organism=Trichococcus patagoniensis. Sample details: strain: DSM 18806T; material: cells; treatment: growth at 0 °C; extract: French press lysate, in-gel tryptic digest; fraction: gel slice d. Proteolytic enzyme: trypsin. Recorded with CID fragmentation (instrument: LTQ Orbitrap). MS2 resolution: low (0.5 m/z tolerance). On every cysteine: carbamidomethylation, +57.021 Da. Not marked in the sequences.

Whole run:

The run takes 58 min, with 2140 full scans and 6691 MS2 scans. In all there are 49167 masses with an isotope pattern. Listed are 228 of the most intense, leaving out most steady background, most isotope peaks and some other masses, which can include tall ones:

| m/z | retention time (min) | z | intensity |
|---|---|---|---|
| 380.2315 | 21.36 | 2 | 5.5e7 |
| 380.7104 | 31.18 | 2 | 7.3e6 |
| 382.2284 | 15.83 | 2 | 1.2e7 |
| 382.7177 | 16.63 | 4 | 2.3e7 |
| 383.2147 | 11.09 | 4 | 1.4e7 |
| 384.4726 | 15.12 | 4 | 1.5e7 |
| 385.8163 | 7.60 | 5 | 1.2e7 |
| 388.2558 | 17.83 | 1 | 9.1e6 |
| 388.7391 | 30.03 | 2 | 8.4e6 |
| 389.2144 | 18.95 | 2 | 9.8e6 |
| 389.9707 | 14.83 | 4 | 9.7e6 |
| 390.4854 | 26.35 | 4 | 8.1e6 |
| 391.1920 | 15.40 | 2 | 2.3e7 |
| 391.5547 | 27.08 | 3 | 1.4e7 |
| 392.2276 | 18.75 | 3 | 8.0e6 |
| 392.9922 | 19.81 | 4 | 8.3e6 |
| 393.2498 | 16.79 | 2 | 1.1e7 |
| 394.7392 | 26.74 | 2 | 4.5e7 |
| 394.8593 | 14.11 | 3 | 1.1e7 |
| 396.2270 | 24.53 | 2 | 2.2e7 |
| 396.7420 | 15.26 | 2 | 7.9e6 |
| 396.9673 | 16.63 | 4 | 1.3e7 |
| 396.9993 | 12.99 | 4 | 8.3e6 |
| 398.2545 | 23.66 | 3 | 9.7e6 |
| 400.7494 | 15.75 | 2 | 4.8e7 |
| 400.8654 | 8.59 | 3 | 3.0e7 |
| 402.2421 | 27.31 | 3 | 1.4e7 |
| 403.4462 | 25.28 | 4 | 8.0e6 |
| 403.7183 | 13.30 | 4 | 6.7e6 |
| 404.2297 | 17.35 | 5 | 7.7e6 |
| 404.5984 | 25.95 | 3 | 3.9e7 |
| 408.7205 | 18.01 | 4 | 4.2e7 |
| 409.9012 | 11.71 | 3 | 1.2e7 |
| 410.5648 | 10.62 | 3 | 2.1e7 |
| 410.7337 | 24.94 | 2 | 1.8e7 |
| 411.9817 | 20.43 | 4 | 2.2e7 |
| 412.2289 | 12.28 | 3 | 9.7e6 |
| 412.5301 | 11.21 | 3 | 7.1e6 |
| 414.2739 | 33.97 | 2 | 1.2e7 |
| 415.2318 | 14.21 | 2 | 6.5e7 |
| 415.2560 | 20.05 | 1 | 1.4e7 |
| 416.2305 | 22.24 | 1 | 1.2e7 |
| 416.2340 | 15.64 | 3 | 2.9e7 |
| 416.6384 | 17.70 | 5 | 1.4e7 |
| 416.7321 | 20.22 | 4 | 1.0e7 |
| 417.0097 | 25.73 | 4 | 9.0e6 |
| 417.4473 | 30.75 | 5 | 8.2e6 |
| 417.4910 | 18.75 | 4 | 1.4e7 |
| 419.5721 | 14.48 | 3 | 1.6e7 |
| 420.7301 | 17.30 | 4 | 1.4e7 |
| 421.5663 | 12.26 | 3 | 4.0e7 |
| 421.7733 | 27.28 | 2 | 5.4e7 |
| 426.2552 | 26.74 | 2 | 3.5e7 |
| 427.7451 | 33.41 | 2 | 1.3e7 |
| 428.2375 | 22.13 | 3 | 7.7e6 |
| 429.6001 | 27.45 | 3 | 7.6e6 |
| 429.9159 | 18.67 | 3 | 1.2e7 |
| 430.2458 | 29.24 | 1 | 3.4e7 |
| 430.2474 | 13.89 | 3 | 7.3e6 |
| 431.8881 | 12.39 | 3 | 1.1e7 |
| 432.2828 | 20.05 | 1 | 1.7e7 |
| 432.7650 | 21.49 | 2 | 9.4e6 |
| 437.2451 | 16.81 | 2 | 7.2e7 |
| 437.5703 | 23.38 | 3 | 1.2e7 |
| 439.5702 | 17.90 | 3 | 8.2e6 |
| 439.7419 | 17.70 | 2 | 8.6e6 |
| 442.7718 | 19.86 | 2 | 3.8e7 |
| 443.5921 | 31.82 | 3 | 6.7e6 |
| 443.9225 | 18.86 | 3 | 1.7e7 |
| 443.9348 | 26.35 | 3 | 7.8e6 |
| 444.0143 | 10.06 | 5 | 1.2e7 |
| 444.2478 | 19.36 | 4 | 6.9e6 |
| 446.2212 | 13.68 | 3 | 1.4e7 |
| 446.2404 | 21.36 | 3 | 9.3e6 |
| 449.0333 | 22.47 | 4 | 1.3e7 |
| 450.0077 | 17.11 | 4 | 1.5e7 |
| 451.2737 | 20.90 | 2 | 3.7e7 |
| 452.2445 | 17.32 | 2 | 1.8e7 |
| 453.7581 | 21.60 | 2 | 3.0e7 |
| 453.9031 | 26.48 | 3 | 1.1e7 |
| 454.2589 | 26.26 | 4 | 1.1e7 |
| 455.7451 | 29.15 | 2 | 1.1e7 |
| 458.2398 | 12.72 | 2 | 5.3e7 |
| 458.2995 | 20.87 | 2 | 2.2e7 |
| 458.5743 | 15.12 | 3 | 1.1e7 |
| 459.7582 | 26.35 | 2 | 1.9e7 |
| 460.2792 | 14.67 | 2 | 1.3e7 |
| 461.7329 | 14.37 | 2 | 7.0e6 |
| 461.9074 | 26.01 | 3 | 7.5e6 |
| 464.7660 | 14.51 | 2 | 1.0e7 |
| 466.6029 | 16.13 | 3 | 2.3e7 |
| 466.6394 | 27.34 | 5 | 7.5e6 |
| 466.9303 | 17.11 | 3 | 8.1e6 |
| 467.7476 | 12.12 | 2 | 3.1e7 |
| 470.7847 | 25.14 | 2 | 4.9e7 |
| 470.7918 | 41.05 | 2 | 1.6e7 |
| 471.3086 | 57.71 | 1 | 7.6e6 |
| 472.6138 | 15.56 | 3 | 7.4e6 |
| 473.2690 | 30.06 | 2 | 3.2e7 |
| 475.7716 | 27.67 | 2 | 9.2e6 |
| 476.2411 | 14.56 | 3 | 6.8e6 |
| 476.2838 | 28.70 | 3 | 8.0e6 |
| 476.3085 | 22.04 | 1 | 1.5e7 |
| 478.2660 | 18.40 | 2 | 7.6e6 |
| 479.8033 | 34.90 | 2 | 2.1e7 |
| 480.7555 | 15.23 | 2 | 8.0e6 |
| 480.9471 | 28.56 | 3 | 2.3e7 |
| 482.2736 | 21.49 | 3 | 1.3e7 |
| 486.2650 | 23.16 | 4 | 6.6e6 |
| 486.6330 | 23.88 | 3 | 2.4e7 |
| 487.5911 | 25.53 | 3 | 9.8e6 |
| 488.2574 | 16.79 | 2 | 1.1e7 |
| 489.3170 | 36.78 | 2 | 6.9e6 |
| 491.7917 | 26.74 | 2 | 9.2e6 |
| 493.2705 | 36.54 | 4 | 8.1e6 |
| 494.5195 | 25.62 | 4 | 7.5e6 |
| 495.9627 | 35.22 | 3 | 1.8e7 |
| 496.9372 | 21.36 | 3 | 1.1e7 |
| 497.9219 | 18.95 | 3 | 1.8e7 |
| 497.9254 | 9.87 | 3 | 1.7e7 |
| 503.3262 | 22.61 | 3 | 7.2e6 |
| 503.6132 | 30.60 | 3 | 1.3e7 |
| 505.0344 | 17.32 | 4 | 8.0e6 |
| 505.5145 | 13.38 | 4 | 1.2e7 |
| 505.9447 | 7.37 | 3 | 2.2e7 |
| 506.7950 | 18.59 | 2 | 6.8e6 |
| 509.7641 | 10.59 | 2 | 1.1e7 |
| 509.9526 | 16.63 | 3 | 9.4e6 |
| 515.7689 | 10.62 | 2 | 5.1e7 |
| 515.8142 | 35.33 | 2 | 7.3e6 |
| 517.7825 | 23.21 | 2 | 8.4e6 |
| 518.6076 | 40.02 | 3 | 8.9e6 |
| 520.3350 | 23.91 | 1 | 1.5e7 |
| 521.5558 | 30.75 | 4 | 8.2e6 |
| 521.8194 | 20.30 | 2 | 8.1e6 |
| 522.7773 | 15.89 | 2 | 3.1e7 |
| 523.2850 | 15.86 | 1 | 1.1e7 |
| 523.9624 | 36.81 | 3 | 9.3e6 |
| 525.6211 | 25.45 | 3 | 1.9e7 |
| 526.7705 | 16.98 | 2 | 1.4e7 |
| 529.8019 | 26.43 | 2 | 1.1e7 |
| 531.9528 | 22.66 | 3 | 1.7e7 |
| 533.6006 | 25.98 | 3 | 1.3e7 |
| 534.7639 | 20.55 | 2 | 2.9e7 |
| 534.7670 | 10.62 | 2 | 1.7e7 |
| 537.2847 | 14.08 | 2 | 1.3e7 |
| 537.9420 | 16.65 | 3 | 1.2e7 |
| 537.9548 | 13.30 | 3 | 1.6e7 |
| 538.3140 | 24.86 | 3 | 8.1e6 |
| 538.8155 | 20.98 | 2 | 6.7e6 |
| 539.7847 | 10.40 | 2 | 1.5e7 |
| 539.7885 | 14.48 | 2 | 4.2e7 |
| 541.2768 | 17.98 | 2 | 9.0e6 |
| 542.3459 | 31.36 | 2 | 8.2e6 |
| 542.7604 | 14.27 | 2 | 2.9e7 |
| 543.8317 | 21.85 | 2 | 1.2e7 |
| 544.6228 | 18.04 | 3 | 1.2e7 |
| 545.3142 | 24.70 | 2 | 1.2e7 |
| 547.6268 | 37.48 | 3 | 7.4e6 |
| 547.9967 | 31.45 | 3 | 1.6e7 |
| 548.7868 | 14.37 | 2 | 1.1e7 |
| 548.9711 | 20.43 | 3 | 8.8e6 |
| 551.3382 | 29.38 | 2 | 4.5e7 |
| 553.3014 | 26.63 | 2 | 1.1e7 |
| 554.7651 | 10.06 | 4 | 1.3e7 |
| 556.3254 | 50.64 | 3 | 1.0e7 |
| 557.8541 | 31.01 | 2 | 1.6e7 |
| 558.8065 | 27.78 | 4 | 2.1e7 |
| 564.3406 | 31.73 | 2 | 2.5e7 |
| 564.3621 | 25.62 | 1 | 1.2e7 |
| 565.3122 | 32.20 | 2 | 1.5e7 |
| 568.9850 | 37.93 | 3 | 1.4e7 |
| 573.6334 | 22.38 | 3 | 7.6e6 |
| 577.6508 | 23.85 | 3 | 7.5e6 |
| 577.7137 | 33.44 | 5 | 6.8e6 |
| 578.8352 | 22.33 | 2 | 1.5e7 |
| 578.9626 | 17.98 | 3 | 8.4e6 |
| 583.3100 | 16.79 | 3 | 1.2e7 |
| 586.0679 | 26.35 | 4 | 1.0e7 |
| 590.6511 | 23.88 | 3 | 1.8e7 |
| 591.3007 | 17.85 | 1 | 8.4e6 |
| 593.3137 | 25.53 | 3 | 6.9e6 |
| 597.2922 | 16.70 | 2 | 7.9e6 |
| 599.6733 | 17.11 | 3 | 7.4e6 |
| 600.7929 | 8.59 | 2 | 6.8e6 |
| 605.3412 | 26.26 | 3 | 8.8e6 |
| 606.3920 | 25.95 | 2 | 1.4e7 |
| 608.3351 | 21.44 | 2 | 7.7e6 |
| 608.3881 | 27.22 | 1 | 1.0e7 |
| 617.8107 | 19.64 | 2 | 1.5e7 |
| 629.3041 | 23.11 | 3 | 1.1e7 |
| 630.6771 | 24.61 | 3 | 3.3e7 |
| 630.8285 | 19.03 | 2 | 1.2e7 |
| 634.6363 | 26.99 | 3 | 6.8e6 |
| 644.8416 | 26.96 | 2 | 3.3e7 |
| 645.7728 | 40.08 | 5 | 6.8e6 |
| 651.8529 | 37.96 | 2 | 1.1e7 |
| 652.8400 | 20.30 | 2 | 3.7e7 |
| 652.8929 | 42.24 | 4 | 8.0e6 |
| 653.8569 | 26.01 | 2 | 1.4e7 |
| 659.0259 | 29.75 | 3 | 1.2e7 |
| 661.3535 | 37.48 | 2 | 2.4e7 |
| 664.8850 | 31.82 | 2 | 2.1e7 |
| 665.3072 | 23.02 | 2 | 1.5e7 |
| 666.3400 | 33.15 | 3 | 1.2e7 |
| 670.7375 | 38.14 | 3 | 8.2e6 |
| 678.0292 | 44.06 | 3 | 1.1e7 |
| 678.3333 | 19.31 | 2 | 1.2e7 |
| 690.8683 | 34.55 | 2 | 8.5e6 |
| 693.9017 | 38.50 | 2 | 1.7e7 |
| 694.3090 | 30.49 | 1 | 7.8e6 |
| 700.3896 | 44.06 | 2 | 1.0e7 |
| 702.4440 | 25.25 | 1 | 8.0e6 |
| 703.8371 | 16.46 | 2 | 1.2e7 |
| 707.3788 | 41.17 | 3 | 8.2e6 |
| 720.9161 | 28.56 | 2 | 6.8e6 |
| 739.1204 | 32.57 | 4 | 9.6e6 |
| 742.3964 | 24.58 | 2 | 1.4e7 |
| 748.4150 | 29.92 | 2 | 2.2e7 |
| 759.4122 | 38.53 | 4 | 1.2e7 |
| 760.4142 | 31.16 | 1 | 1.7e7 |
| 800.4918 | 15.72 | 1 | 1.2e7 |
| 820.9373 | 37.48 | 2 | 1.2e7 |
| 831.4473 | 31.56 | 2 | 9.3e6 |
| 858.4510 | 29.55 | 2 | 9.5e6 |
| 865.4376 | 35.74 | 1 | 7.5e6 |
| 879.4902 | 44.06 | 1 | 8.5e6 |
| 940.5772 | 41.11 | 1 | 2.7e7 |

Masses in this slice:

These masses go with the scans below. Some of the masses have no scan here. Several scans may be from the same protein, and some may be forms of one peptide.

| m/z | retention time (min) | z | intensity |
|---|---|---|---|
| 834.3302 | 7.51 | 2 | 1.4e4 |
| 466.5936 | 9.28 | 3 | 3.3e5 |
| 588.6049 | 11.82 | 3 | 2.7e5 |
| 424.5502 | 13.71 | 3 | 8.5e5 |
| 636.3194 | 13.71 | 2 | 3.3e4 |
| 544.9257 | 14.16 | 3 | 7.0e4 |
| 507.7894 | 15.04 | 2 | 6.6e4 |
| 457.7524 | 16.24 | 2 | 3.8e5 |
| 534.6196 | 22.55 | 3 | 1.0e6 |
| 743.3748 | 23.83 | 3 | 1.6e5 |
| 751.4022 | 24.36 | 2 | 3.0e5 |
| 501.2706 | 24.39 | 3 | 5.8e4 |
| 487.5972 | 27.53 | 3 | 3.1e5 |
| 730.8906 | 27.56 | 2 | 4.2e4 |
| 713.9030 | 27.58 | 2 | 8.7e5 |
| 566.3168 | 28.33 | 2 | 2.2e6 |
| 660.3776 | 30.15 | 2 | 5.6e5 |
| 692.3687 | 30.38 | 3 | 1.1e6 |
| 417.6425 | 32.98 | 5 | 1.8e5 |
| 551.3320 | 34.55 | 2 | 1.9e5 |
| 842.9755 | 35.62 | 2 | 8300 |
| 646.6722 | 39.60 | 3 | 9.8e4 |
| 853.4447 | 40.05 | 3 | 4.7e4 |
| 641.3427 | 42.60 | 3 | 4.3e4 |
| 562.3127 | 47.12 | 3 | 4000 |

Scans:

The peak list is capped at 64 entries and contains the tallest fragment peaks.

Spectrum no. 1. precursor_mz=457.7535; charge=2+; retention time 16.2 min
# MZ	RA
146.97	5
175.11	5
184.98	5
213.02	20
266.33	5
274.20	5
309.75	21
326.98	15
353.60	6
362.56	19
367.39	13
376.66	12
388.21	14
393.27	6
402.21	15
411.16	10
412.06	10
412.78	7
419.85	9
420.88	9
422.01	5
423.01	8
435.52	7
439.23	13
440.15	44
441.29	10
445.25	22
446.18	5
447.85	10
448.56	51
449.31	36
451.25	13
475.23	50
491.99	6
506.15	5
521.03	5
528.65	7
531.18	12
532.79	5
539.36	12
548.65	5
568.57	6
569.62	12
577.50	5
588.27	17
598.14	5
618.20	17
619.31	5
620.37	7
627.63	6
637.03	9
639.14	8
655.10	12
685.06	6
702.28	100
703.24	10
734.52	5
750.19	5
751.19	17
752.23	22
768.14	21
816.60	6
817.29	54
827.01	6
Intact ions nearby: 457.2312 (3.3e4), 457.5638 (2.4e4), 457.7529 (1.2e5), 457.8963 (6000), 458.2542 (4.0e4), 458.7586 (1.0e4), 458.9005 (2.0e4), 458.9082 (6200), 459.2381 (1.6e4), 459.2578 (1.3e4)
Possible peptides:
  PDNLSQIK [99%]
From: Uncharacterized protein Veg (C8U37_10358, A0A2T5IPC7)
Fragment assignments:
y(1) 146.97
y(3) 388.21
y(4) 475.23
y(5) 588.27
y(6) 702.28
y(7) 817.29
b(2) 213.02
b(3) 326.98
b(4) 440.15
b(6) 655.10
b(4)-NH3 423.01
b(7)-H2O 750.19
b(7)-NH3 751.19
a(2) 184.98
p-H2O(2+) 448.56
b(4) M+1 441.29
y(6) M+1 703.24

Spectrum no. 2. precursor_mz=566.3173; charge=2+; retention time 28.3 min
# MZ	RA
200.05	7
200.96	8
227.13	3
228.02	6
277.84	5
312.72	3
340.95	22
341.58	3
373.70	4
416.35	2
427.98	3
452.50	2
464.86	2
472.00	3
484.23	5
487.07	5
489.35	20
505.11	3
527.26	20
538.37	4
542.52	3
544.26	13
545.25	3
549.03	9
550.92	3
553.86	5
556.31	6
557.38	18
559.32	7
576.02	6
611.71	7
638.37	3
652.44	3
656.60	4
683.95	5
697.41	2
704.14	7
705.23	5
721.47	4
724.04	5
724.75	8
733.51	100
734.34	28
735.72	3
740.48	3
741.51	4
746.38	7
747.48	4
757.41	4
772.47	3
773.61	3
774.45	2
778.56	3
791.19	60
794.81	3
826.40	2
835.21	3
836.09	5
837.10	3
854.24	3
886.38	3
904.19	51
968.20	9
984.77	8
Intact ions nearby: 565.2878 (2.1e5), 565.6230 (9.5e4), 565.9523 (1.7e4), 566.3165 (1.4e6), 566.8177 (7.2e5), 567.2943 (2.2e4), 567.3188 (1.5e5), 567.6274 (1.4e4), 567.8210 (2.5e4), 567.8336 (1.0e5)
Possible peptides:
  NLLSQQGIMK [99%]
From: Small ribosomal subunit protein bS16 (rpsP, A0A2T5IAE5)
Fragment assignments:
y(2) 277.84
y(5) 576.02
y(6) 704.14
y(7) 791.19
y(8) 904.19
b(2) 228.02
b(3) 340.95
b(4) 427.98
b(8) 854.24
b(9)-NH3 968.20
a(2) 200.05
p-H2O(2+) 557.38

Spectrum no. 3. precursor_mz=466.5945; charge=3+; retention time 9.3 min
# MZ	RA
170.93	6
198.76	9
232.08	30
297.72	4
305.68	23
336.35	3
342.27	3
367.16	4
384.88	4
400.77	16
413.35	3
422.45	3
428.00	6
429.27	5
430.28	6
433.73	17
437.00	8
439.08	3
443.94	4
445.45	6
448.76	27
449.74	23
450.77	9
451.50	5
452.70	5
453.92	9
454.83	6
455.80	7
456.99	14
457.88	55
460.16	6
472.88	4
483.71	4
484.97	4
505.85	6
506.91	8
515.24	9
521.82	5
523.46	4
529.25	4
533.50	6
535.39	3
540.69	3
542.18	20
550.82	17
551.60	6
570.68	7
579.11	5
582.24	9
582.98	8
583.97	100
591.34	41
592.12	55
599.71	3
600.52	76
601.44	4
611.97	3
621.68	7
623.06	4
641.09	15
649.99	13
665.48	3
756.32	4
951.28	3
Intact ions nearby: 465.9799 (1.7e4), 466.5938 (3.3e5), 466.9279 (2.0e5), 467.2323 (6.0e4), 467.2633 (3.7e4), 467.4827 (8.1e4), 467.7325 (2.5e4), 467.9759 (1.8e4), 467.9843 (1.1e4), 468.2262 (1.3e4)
Possible peptides:
  VVVADSRAPRDGR [99%]
From: Small ribosomal subunit protein bS16 (rpsP, A0A2T5IAE5)
Fragment assignments:
y(2) 232.08
y(6)(2+) 336.35
y(8)(2+) 457.88
y(8)(3+) 305.68
y(9)(2+) 515.24
y(10)(2+) 550.82
y(11)(3+) 400.77
y(12)(2+) 649.99
y(12)(3+) 433.73
b(11)(2+) 583.97
y(5)-H2O 582.24
y(11)-H2O(2+) 591.34
y(10)-NH3(2+) or y(10)-H2O(2+) 542.18
y(11)(2+) or y(5) 600.52

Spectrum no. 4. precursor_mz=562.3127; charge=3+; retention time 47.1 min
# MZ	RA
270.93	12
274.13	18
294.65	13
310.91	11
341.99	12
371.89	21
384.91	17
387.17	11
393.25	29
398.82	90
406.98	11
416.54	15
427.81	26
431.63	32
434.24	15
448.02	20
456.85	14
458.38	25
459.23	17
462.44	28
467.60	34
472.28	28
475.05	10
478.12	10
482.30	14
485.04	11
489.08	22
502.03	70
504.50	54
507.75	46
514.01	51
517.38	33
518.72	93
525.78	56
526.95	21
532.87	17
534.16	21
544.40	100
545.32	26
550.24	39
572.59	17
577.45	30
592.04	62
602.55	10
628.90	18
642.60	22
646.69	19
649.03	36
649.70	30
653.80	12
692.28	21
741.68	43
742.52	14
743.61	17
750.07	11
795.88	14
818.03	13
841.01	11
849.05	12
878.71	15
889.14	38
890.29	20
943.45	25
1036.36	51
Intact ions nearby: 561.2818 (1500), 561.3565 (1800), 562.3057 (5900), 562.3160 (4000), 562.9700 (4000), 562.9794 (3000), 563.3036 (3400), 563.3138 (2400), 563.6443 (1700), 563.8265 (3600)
Possible peptides:
  VKVTNEAFFFDLVR [99%]
From: Ribosomal RNA small subunit methyltransferase A (rsmA, A0A2T5IPB5)
Fragment assignments:
y(2) 274.13
y(3) 387.17
y(4) 502.03
y(5) 649.03
y(7) 943.45
y(7)(2+) 472.28
y(8)(2+) 507.75
b(8) 889.14
b(9) 1036.36
b(9)(2+) 518.72
b(10)(2+) 592.04
b(11)(2+) 649.70
y(4)-NH3 485.04
b(8) M+1 890.29

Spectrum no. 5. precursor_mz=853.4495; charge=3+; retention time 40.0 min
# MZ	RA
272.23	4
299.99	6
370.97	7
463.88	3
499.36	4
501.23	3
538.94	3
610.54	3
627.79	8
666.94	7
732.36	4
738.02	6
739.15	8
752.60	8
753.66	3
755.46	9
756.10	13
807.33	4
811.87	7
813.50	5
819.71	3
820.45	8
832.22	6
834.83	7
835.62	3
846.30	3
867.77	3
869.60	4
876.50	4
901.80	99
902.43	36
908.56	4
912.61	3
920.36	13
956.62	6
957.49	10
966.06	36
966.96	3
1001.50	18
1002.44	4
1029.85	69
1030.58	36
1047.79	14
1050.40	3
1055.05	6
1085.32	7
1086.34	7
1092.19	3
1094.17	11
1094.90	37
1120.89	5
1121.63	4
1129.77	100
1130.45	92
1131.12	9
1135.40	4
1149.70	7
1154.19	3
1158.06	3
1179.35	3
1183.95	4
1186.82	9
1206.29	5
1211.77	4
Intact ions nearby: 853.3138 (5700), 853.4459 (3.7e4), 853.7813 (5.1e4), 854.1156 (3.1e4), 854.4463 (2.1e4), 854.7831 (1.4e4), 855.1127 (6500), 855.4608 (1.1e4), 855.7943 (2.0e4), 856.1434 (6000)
Possible peptides:
  WLAEGAQPSDTVRNLLSQQGIM(ox)K [99%]
From: Small ribosomal subunit protein bS16 (rpsP, A0A2T5IAE5)
Fragment assignments:
y(7) 807.33
y(8) 920.36
y(13)(2+) 752.60
y(16)(2+) 901.80
y(17)(2+) 966.06
y(18)(2+) 1001.50
y(19)(2+) 1029.85
y(20)(2+) 1094.90
y(21)(2+) 1129.77
y(22)(2+) 1186.82
b(2) 299.99
b(3) 370.97
b(7) 756.10
b(15)(2+) 819.71
b(16)(2+) 876.50
b(19)(2+) 1047.79
b(7)-NH3 739.15
y(17)-NH3(2+) or y(17)-H2O(2+) 957.49

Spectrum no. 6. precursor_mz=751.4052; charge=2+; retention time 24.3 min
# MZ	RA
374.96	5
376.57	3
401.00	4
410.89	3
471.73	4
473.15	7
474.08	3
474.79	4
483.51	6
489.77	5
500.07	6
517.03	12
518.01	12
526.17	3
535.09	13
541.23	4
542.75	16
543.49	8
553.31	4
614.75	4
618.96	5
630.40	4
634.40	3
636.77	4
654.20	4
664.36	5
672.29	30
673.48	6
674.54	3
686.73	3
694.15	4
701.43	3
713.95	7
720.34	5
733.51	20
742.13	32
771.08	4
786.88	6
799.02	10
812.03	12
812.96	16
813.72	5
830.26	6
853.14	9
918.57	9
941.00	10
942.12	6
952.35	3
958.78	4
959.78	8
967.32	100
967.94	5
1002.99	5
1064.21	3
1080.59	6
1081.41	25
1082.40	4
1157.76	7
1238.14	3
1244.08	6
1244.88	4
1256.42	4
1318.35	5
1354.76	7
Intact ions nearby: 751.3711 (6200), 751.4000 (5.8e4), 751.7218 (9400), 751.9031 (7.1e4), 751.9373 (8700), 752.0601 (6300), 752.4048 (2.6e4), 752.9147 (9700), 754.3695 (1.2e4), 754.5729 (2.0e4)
Possible peptides:
  VGTYNPVVEPAEVK [99%]
From: Small ribosomal subunit protein bS16 (rpsP, A0A2T5IAE5)
Fragment assignments:
y(3) 374.96
y(6) 672.29
y(9) 967.32
y(10) 1081.41
y(10)(2+) 541.23
b(5) 535.09
b(8) 830.26
b(12) 1256.42
y(5)-NH3 526.17
y(6)-H2O 654.20
b(5)-H2O 517.03
b(5)-NH3 518.01
p-H2O(2+) 742.13
y(10) M+1 1082.40

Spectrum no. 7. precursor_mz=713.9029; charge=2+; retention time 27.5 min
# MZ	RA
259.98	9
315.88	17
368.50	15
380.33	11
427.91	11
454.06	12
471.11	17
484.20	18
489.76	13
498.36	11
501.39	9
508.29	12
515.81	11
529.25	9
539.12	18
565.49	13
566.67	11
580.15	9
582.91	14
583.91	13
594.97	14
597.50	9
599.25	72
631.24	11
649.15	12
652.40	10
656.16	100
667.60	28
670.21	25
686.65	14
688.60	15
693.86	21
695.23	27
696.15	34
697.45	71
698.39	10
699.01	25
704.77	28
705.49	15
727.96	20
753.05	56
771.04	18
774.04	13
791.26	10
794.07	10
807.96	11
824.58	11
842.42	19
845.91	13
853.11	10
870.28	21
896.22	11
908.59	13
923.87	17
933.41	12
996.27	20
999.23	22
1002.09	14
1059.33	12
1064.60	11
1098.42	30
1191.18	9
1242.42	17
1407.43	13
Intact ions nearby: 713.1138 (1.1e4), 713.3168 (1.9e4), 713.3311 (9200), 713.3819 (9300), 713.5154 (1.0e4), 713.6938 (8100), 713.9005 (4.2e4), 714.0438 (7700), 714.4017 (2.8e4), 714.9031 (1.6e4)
Possible peptides:
  GTGIVETLPGAAGGVK [90%]
From: Purine operon repressor PurR (C8U37_10353, A0A2T5IPD0)
Fragment assignments:
y(8) 656.16
y(10) 870.28
y(11) 999.23
y(12) 1098.42
b(5) 427.91
b(11) 996.27
b(6)-H2O 539.12
p-H2O(2+) 704.77

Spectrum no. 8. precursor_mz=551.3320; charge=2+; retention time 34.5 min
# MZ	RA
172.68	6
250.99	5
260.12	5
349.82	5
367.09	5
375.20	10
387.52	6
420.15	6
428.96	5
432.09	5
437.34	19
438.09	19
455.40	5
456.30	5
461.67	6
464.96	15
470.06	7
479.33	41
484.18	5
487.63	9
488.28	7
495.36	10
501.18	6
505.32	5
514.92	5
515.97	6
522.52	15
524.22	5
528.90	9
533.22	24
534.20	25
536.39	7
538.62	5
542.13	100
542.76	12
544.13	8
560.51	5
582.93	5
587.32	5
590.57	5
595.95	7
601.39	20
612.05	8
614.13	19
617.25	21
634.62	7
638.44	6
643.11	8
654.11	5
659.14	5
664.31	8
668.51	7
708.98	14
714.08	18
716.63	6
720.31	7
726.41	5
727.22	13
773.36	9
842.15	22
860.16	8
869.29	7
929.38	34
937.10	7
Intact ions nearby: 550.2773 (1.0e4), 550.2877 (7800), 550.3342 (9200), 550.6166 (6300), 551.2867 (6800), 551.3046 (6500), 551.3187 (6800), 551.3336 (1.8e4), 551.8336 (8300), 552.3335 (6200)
Possible peptides:
  TASQIILDLK [99%]
From: Holliday junction branch migration complex subunit RuvA (ruvA, A0A2T5ILL9)
Fragment assignments:
y(3) 375.20
y(4) 488.28
y(5) 601.39
y(6) 714.08
y(8) 929.38
y(8)(2+) 464.96
b(5) 501.18
b(6) 614.13
b(7) 727.22
y(4)-H2O 470.06
b(5)-NH3 484.18
b(8) or y(7) 842.15
p-H2O(2+) 542.13

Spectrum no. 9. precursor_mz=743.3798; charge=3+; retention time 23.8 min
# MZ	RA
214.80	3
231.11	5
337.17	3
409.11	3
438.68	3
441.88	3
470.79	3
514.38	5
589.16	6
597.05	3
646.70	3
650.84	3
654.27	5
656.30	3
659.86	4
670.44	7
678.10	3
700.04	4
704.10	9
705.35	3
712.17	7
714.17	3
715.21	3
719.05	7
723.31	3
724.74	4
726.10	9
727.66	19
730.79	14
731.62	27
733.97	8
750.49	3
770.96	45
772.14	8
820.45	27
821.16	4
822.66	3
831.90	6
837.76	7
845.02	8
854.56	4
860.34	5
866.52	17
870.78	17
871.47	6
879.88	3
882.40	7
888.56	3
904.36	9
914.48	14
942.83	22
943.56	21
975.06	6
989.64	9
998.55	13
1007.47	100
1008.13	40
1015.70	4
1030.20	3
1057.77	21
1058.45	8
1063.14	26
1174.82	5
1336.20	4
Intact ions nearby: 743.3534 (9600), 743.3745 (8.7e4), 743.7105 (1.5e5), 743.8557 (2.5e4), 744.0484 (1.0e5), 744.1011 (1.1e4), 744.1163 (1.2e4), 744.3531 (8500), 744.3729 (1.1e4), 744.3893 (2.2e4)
Possible peptides:
  ITEGSTVSINYVSGSSDRVEK [99%]
From: Purine operon repressor PurR (C8U37_10353, A0A2T5IPD0)
Fragment assignments:
y(7) 820.45
y(13)(2+) 727.66
y(14)(2+) 770.96
y(16)(2+) 870.78
y(17)(2+) 914.48
y(18)(2+) 942.83
y(19)(2+) 1007.47
y(20)(2+) 1057.77
b(6) 589.16
b(9) 888.56
y(19)-H2O(2+) 998.55

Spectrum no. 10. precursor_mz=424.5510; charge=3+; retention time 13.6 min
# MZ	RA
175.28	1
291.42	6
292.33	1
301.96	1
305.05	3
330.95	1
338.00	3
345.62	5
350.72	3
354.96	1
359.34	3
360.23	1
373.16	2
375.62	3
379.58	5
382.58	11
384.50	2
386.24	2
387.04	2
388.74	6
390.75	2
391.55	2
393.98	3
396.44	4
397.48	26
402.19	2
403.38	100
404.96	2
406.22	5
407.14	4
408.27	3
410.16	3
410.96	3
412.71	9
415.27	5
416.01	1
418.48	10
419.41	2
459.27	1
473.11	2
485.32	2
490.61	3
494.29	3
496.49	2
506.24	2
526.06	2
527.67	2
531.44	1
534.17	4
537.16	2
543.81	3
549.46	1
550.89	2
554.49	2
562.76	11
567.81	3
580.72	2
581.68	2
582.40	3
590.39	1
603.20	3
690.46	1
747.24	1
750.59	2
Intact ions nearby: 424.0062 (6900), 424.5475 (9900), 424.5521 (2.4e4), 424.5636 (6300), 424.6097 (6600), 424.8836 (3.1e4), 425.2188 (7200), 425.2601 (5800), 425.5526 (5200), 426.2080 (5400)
Possible peptides:
  M(ox)GSKRNPFYR [95%]
From: Small ribosomal subunit protein bS16 (rpsP, A0A2T5IAE5)
Fragment assignments:
y(3) 485.32
y(4) 582.40
y(9)(2+) 562.76
b(6)(2+) 345.62
b(4)-H2O 402.19

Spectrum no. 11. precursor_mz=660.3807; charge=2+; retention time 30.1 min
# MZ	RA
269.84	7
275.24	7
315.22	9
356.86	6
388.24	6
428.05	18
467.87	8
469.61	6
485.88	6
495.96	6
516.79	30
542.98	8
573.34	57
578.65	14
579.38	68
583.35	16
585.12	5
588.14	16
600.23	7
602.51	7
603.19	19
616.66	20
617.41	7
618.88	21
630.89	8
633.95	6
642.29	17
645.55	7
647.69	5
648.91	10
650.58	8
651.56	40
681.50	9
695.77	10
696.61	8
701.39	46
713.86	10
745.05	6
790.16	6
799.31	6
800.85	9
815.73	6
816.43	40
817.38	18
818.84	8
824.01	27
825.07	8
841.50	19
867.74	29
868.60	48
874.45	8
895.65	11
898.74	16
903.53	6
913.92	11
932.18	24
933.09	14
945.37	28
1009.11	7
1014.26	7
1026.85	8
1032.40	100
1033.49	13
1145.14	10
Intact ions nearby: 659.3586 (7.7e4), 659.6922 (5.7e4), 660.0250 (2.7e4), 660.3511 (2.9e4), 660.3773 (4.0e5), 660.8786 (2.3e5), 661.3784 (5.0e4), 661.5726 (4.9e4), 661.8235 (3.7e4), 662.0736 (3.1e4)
Possible peptides:
  SSISEDLSIIKK [99%]
From: Purine operon repressor PurR (C8U37_10353, A0A2T5IPD0)
Fragment assignments:
y(2) 275.24
y(3) 388.24
y(5) 588.14
y(6) 701.39
y(7) 816.43
y(8) 945.37
y(9) 1032.40
y(9)(2+) 516.79
y(10)(2+) 573.34
y(11)(2+) 616.66
b(9) 932.18
y(7)-NH3 799.31
y(9)-H2O 1014.26
b(3)-H2O 269.84
b(4)-H2O 356.86
b(5)-H2O 485.88
p-H2O(2+) 651.56
y(7) M+1 817.38
b(9) M+1 933.09
y(9) M+1 1033.49

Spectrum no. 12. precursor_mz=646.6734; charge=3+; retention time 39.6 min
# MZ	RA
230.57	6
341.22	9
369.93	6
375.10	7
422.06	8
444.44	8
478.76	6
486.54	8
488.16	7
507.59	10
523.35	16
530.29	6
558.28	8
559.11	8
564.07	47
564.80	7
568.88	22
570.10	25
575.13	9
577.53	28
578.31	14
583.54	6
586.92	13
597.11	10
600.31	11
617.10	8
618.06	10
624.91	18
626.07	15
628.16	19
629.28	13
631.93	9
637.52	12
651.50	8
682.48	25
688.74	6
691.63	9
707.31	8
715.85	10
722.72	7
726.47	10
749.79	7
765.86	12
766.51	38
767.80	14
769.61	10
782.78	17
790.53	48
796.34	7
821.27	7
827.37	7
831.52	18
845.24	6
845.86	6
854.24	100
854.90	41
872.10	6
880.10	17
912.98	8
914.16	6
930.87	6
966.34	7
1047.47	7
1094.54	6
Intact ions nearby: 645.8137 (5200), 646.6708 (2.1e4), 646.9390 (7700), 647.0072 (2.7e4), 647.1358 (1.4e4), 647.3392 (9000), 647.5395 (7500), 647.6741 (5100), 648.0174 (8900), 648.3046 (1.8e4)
Possible peptides:
  TEQSEIRQSIDYLVTR [99%]
From: Uncharacterized protein (C8U37_10951, A0A2T5IKD3)
Fragment assignments:
y(3) 375.10
y(4) 488.16
y(5) 651.50
y(6) 766.51
y(8) 966.34
y(9) 1094.54
y(11)(2+) 682.48
y(13)(2+) 790.53
y(14)(2+) 854.24
y(14)(3+) 570.10
b(5) 575.13
b(9)(2+) 530.29
b(10)(2+) 586.92
b(13)(2+) 782.78
b(3)-H2O 341.22
b(5)-NH3 558.28
b(7)-NH3 827.37

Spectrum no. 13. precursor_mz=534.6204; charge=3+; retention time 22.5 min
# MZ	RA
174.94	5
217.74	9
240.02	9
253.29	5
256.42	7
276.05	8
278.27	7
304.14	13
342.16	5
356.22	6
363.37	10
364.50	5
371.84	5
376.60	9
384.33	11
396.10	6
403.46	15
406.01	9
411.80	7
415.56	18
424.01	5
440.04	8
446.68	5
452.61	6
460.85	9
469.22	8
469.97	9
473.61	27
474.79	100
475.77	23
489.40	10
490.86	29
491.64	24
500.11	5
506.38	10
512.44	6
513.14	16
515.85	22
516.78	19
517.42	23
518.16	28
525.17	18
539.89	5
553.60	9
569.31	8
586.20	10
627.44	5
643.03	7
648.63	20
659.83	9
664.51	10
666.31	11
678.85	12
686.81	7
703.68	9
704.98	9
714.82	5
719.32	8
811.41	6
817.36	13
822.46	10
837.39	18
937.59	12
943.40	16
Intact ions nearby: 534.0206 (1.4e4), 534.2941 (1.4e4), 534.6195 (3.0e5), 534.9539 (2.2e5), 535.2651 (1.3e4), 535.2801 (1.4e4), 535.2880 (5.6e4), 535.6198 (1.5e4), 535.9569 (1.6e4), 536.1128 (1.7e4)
Possible peptides: not identified

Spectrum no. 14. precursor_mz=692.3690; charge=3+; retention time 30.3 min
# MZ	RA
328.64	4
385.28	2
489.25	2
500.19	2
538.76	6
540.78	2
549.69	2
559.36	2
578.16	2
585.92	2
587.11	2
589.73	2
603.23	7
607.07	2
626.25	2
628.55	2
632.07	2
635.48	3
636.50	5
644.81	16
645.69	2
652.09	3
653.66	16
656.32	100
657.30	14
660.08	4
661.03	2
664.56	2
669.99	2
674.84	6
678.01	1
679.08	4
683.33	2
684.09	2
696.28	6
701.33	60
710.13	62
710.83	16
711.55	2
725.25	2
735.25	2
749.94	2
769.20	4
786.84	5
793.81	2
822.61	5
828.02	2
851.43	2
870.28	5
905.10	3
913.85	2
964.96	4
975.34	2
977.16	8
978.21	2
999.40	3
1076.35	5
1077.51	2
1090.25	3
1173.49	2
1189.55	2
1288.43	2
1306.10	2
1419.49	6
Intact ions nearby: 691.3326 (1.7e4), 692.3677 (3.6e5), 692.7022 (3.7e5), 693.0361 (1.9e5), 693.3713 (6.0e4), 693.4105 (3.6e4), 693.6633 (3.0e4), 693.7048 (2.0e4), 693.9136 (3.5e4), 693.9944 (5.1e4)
Relative to scan 7, the neutral mass is about 648.29 Da heavier. The peaks in common include scan 7's y(8), y(10) and y(11). Moved by the same mass: scan 7's b(5) to 1076.35 (b(10) here).
Possible peptides:
  TFEDRGTGIVETLPGAAGGVK [90%]
From: Purine operon repressor PurR (C8U37_10353, A0A2T5IPD0)
Fragment assignments:
y(8) 656.32
y(8)(2+) 328.64
y(9) 769.20
y(10) 870.28
y(11) 999.40
y(12)(2+) 549.69
b(9) 977.16
b(10) 1076.35
b(10)(2+) 538.76
b(11)(2+) 603.23
b(12)(2+) 653.66
b(13) 1419.49
b(13)(2+) 710.13
b(20)(2+) 964.96
b(12)-H2O(2+) 644.81
b(13)-H2O(2+) 701.33
y(8) M+1 657.30
b(9) M+1 978.21
b(10) M+1 1077.51

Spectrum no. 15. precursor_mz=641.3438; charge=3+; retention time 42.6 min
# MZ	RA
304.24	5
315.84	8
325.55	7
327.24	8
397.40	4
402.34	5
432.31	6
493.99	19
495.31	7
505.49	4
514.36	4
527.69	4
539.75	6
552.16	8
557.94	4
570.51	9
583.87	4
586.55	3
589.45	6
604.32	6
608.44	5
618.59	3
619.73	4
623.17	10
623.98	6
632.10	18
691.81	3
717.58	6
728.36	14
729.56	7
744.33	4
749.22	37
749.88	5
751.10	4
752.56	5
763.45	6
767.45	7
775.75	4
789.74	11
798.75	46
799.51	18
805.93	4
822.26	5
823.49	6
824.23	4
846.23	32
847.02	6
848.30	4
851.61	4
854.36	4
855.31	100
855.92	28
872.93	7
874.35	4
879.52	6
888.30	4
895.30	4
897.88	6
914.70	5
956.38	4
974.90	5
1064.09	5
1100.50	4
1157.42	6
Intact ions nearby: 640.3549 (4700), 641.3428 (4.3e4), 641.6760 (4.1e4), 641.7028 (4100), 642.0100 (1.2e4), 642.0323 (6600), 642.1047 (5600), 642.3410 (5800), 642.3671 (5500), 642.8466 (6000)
Possible peptides:
  VLIVDDFLKGGGTIN(deam)GM(ox)R [95%]
From: Purine operon repressor PurR (C8U37_10353, A0A2T5IPD0)
Fragment assignments:
y(8) 822.26
y(9) 879.52
y(13)(2+) 691.81
y(14)(2+) 749.22
y(15)(2+) 798.75
y(16)(2+) 855.31
b(10) 1100.50
y(15)-H2O(2+) 789.74
b(11)-H2O(2+) 570.51
y(4) or y(14)-H2O(3+) 493.99

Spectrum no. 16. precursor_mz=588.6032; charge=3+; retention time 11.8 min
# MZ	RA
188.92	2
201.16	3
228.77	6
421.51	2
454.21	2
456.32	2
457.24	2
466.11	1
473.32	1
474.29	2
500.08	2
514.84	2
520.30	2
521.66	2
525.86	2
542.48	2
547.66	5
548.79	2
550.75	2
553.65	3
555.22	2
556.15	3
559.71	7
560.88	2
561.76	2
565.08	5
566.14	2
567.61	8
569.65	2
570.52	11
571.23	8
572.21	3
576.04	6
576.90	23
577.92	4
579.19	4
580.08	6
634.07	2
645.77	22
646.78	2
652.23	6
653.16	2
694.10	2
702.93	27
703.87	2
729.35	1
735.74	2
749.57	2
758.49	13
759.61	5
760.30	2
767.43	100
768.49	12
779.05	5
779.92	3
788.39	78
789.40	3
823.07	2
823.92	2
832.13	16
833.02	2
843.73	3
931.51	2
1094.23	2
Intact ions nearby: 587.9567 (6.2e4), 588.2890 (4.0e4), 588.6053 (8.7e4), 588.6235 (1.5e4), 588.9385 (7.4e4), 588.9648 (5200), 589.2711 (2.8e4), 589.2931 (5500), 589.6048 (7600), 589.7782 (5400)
Possible peptides:
  STGNNPVYTTSGERGHS [99%]
From: General stress protein 13 (C8U37_112117, A0A2T5IJ48)
Fragment assignments:
y(13)(2+) 702.93
y(15)(2+) 788.39
b(2) 188.92
b(5) 474.29
b(6) 571.23
b(7)-H2O 652.23
y(12)(2+) or b(13)-H2O(2+) 645.77
b(6) M+1 572.21
b(7)-H2O M+1 653.16

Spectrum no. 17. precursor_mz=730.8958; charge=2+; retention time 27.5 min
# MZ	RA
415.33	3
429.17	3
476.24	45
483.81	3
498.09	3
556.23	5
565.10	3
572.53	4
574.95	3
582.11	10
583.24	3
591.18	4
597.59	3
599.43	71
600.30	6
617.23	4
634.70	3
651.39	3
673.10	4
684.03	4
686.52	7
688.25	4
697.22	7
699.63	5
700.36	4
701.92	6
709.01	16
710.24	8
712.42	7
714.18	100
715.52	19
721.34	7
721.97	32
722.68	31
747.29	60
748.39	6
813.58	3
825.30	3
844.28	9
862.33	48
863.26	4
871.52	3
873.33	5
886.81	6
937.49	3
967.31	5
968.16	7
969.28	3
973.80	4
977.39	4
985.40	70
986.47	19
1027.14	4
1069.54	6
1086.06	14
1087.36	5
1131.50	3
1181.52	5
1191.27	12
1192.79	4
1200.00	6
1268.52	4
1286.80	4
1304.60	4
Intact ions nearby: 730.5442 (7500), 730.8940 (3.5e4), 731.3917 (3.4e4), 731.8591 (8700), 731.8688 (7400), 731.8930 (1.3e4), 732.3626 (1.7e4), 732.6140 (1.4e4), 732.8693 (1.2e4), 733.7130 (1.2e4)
Possible peptides:
  RLTIDDVGDTISR [99%]
From: ATP-dependent 6-phosphofructokinase (pfkA, A0A2T5ILH8)
Fragment assignments:
y(4) 476.24
y(5) 591.18
y(7) 747.29
y(8) 862.33
y(9) 977.39
y(11) 1191.27
y(12) 1304.60
b(5) 599.43
b(6) 714.18
b(9) 985.40
y(8)-H2O 844.28
b(5)-NH3 582.11
b(6)-NH3 697.22
b(9)-H2O 967.31
b(10)-NH3 1069.54
b(11)-H2O 1181.52
b(12)-H2O 1268.52
p-H2O(2+) 721.97
p-NH3(2+) 722.68
b(5)-NH3 M+1 583.24
b(5) M+1 600.30
y(7) M+1 748.39
y(8) M+1 863.26
b(9) M+1 986.47

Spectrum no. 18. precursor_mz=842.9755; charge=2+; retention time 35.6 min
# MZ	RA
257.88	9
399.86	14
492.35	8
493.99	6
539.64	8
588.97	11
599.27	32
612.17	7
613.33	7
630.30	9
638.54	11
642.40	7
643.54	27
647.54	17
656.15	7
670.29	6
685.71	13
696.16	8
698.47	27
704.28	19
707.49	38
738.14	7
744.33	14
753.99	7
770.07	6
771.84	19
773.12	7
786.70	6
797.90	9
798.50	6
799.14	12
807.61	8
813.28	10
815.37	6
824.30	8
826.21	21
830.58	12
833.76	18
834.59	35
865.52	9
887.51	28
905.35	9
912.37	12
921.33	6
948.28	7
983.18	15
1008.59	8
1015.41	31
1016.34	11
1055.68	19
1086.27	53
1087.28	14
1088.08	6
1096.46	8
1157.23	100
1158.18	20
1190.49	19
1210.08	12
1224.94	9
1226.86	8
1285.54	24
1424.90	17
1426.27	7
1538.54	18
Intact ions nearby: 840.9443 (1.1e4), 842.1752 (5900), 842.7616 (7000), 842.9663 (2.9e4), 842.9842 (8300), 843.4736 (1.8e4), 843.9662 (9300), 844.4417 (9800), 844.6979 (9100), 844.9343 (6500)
Possible peptides:
  AAEQKAAQNALESLIK [99%]
From: Ribonuclease 3 (rnc, A0A2T5IAF0)
Fragment assignments:
y(5) 588.97
y(7) 773.12
y(8) 887.51
y(9) 1015.41
y(10) 1086.27
y(11) 1157.23
y(12) 1285.54
y(13)(2+) 707.49
y(14)(2+) 771.84
b(4) 399.86
b(6) 599.27
b(7) 670.29
b(9) 912.37
b(10) 983.18
b(11) 1096.46
b(15) 1538.54
p-H2O(2+) 833.76
p-NH3(2+) 834.59
y(9) M+1 1016.34
y(10) M+1 1087.28
y(11) M+1 1158.18

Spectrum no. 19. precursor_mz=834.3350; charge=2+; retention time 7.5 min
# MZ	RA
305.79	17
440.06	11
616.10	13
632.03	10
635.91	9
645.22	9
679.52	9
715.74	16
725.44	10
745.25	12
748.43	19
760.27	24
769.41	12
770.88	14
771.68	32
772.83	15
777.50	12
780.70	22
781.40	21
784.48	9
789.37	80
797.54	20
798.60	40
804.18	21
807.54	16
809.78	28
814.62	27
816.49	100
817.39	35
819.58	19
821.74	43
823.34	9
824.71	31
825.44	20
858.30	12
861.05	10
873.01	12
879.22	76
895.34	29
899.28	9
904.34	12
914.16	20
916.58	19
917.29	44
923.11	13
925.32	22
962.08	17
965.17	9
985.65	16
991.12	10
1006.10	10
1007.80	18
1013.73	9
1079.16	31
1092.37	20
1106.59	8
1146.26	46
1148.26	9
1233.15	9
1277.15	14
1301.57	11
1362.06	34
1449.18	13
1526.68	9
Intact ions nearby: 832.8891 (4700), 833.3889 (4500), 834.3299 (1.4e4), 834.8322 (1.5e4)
Possible peptides:
  SDKEEAEQDNSESEA [99%]
From: S4 domain protein YaaA (C8U37_11354, A0A2T5IIH6)
Fragment assignments:
y(3) 305.79
y(6) 635.91
y(8) 879.22
y(10) 1079.16
b(7) 789.37
b(8) 917.29
b(10) 1146.26
y(9)-NH3 991.12
b(8)-H2O 899.28
a(6) 632.03
p-H2O(2+) 825.44

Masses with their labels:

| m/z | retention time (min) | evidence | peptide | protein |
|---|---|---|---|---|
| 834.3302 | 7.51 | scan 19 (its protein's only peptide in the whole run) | SDKEEAEQDNSESEA | S4 domain protein YaaA (A0A2T5IIH6) (rests on one peptide) |
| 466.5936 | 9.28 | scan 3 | VVVADSRAPRDGR | rpsP |
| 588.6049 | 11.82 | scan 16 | STGNNPVYTTSGERGHS | General stress protein 13 (A0A2T5IJ48) |
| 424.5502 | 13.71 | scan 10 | M(ox)GSKRNPFYR | rpsP |
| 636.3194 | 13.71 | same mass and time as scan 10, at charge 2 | M(ox)GSKRNPFYR | rpsP |
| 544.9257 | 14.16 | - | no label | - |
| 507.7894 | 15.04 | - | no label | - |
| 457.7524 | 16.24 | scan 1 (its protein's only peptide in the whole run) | PDNLSQIK | Uncharacterized protein Veg (A0A2T5IPC7) (rests on one peptide) |
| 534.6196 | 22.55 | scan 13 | no label | - |
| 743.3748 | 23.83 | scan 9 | ITEGSTVSINYVSGSSDRVEK | Purine operon repressor PurR (A0A2T5IPD0) |
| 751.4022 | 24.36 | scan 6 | VGTYNPVVEPAEVK | rpsP |
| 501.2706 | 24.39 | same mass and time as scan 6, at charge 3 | VGTYNPVVEPAEVK | rpsP |
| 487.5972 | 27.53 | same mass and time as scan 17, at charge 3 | RLTIDDVGDTISR | pfkA |
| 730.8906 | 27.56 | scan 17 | RLTIDDVGDTISR | pfkA |
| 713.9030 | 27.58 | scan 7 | GTGIVETLPGAAGGVK | Purine operon repressor PurR (A0A2T5IPD0) |
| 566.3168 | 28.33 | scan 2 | NLLSQQGIMK | rpsP |
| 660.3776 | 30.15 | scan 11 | SSISEDLSIIKK | Purine operon repressor PurR (A0A2T5IPD0) |
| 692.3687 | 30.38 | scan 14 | TFEDRGTGIVETLPGAAGGVK | Purine operon repressor PurR (A0A2T5IPD0) |
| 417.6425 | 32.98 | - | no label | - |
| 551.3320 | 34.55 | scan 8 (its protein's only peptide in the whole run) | TASQIILDLK | ruvA (rests on one peptide) |
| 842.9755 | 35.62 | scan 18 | AAEQKAAQNALESLIK | rnc |
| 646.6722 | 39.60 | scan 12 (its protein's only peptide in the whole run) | TEQSEIRQSIDYLVTR | Uncharacterized protein (A0A2T5IKD3) (rests on one peptide) |
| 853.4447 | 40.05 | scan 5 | WLAEGAQPSDTVRNLLSQQGIM(ox)K | rpsP |
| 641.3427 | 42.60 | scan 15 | VLIVDDFLKGGGTIN(deam)GM(ox)R | Purine operon repressor PurR (A0A2T5IPD0) |
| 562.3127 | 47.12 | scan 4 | VKVTNEAFFFDLVR | rsmA |

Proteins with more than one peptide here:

- Scans 2, 3, 5, 6 and 10: 5 peptides of Small ribosomal subunit protein bS16 (rpsP, A0A2T5IAE5). These scans cover residues 10-32, 37-50 and 59-81 of its 90 residues.
- Scans 7, 9, 11, 14 and 15: 5 peptides of Purine operon repressor PurR (C8U37_10353, A0A2T5IPD0). These scans cover residues 38-70, 165-185 and 199-216 of its 275 residues.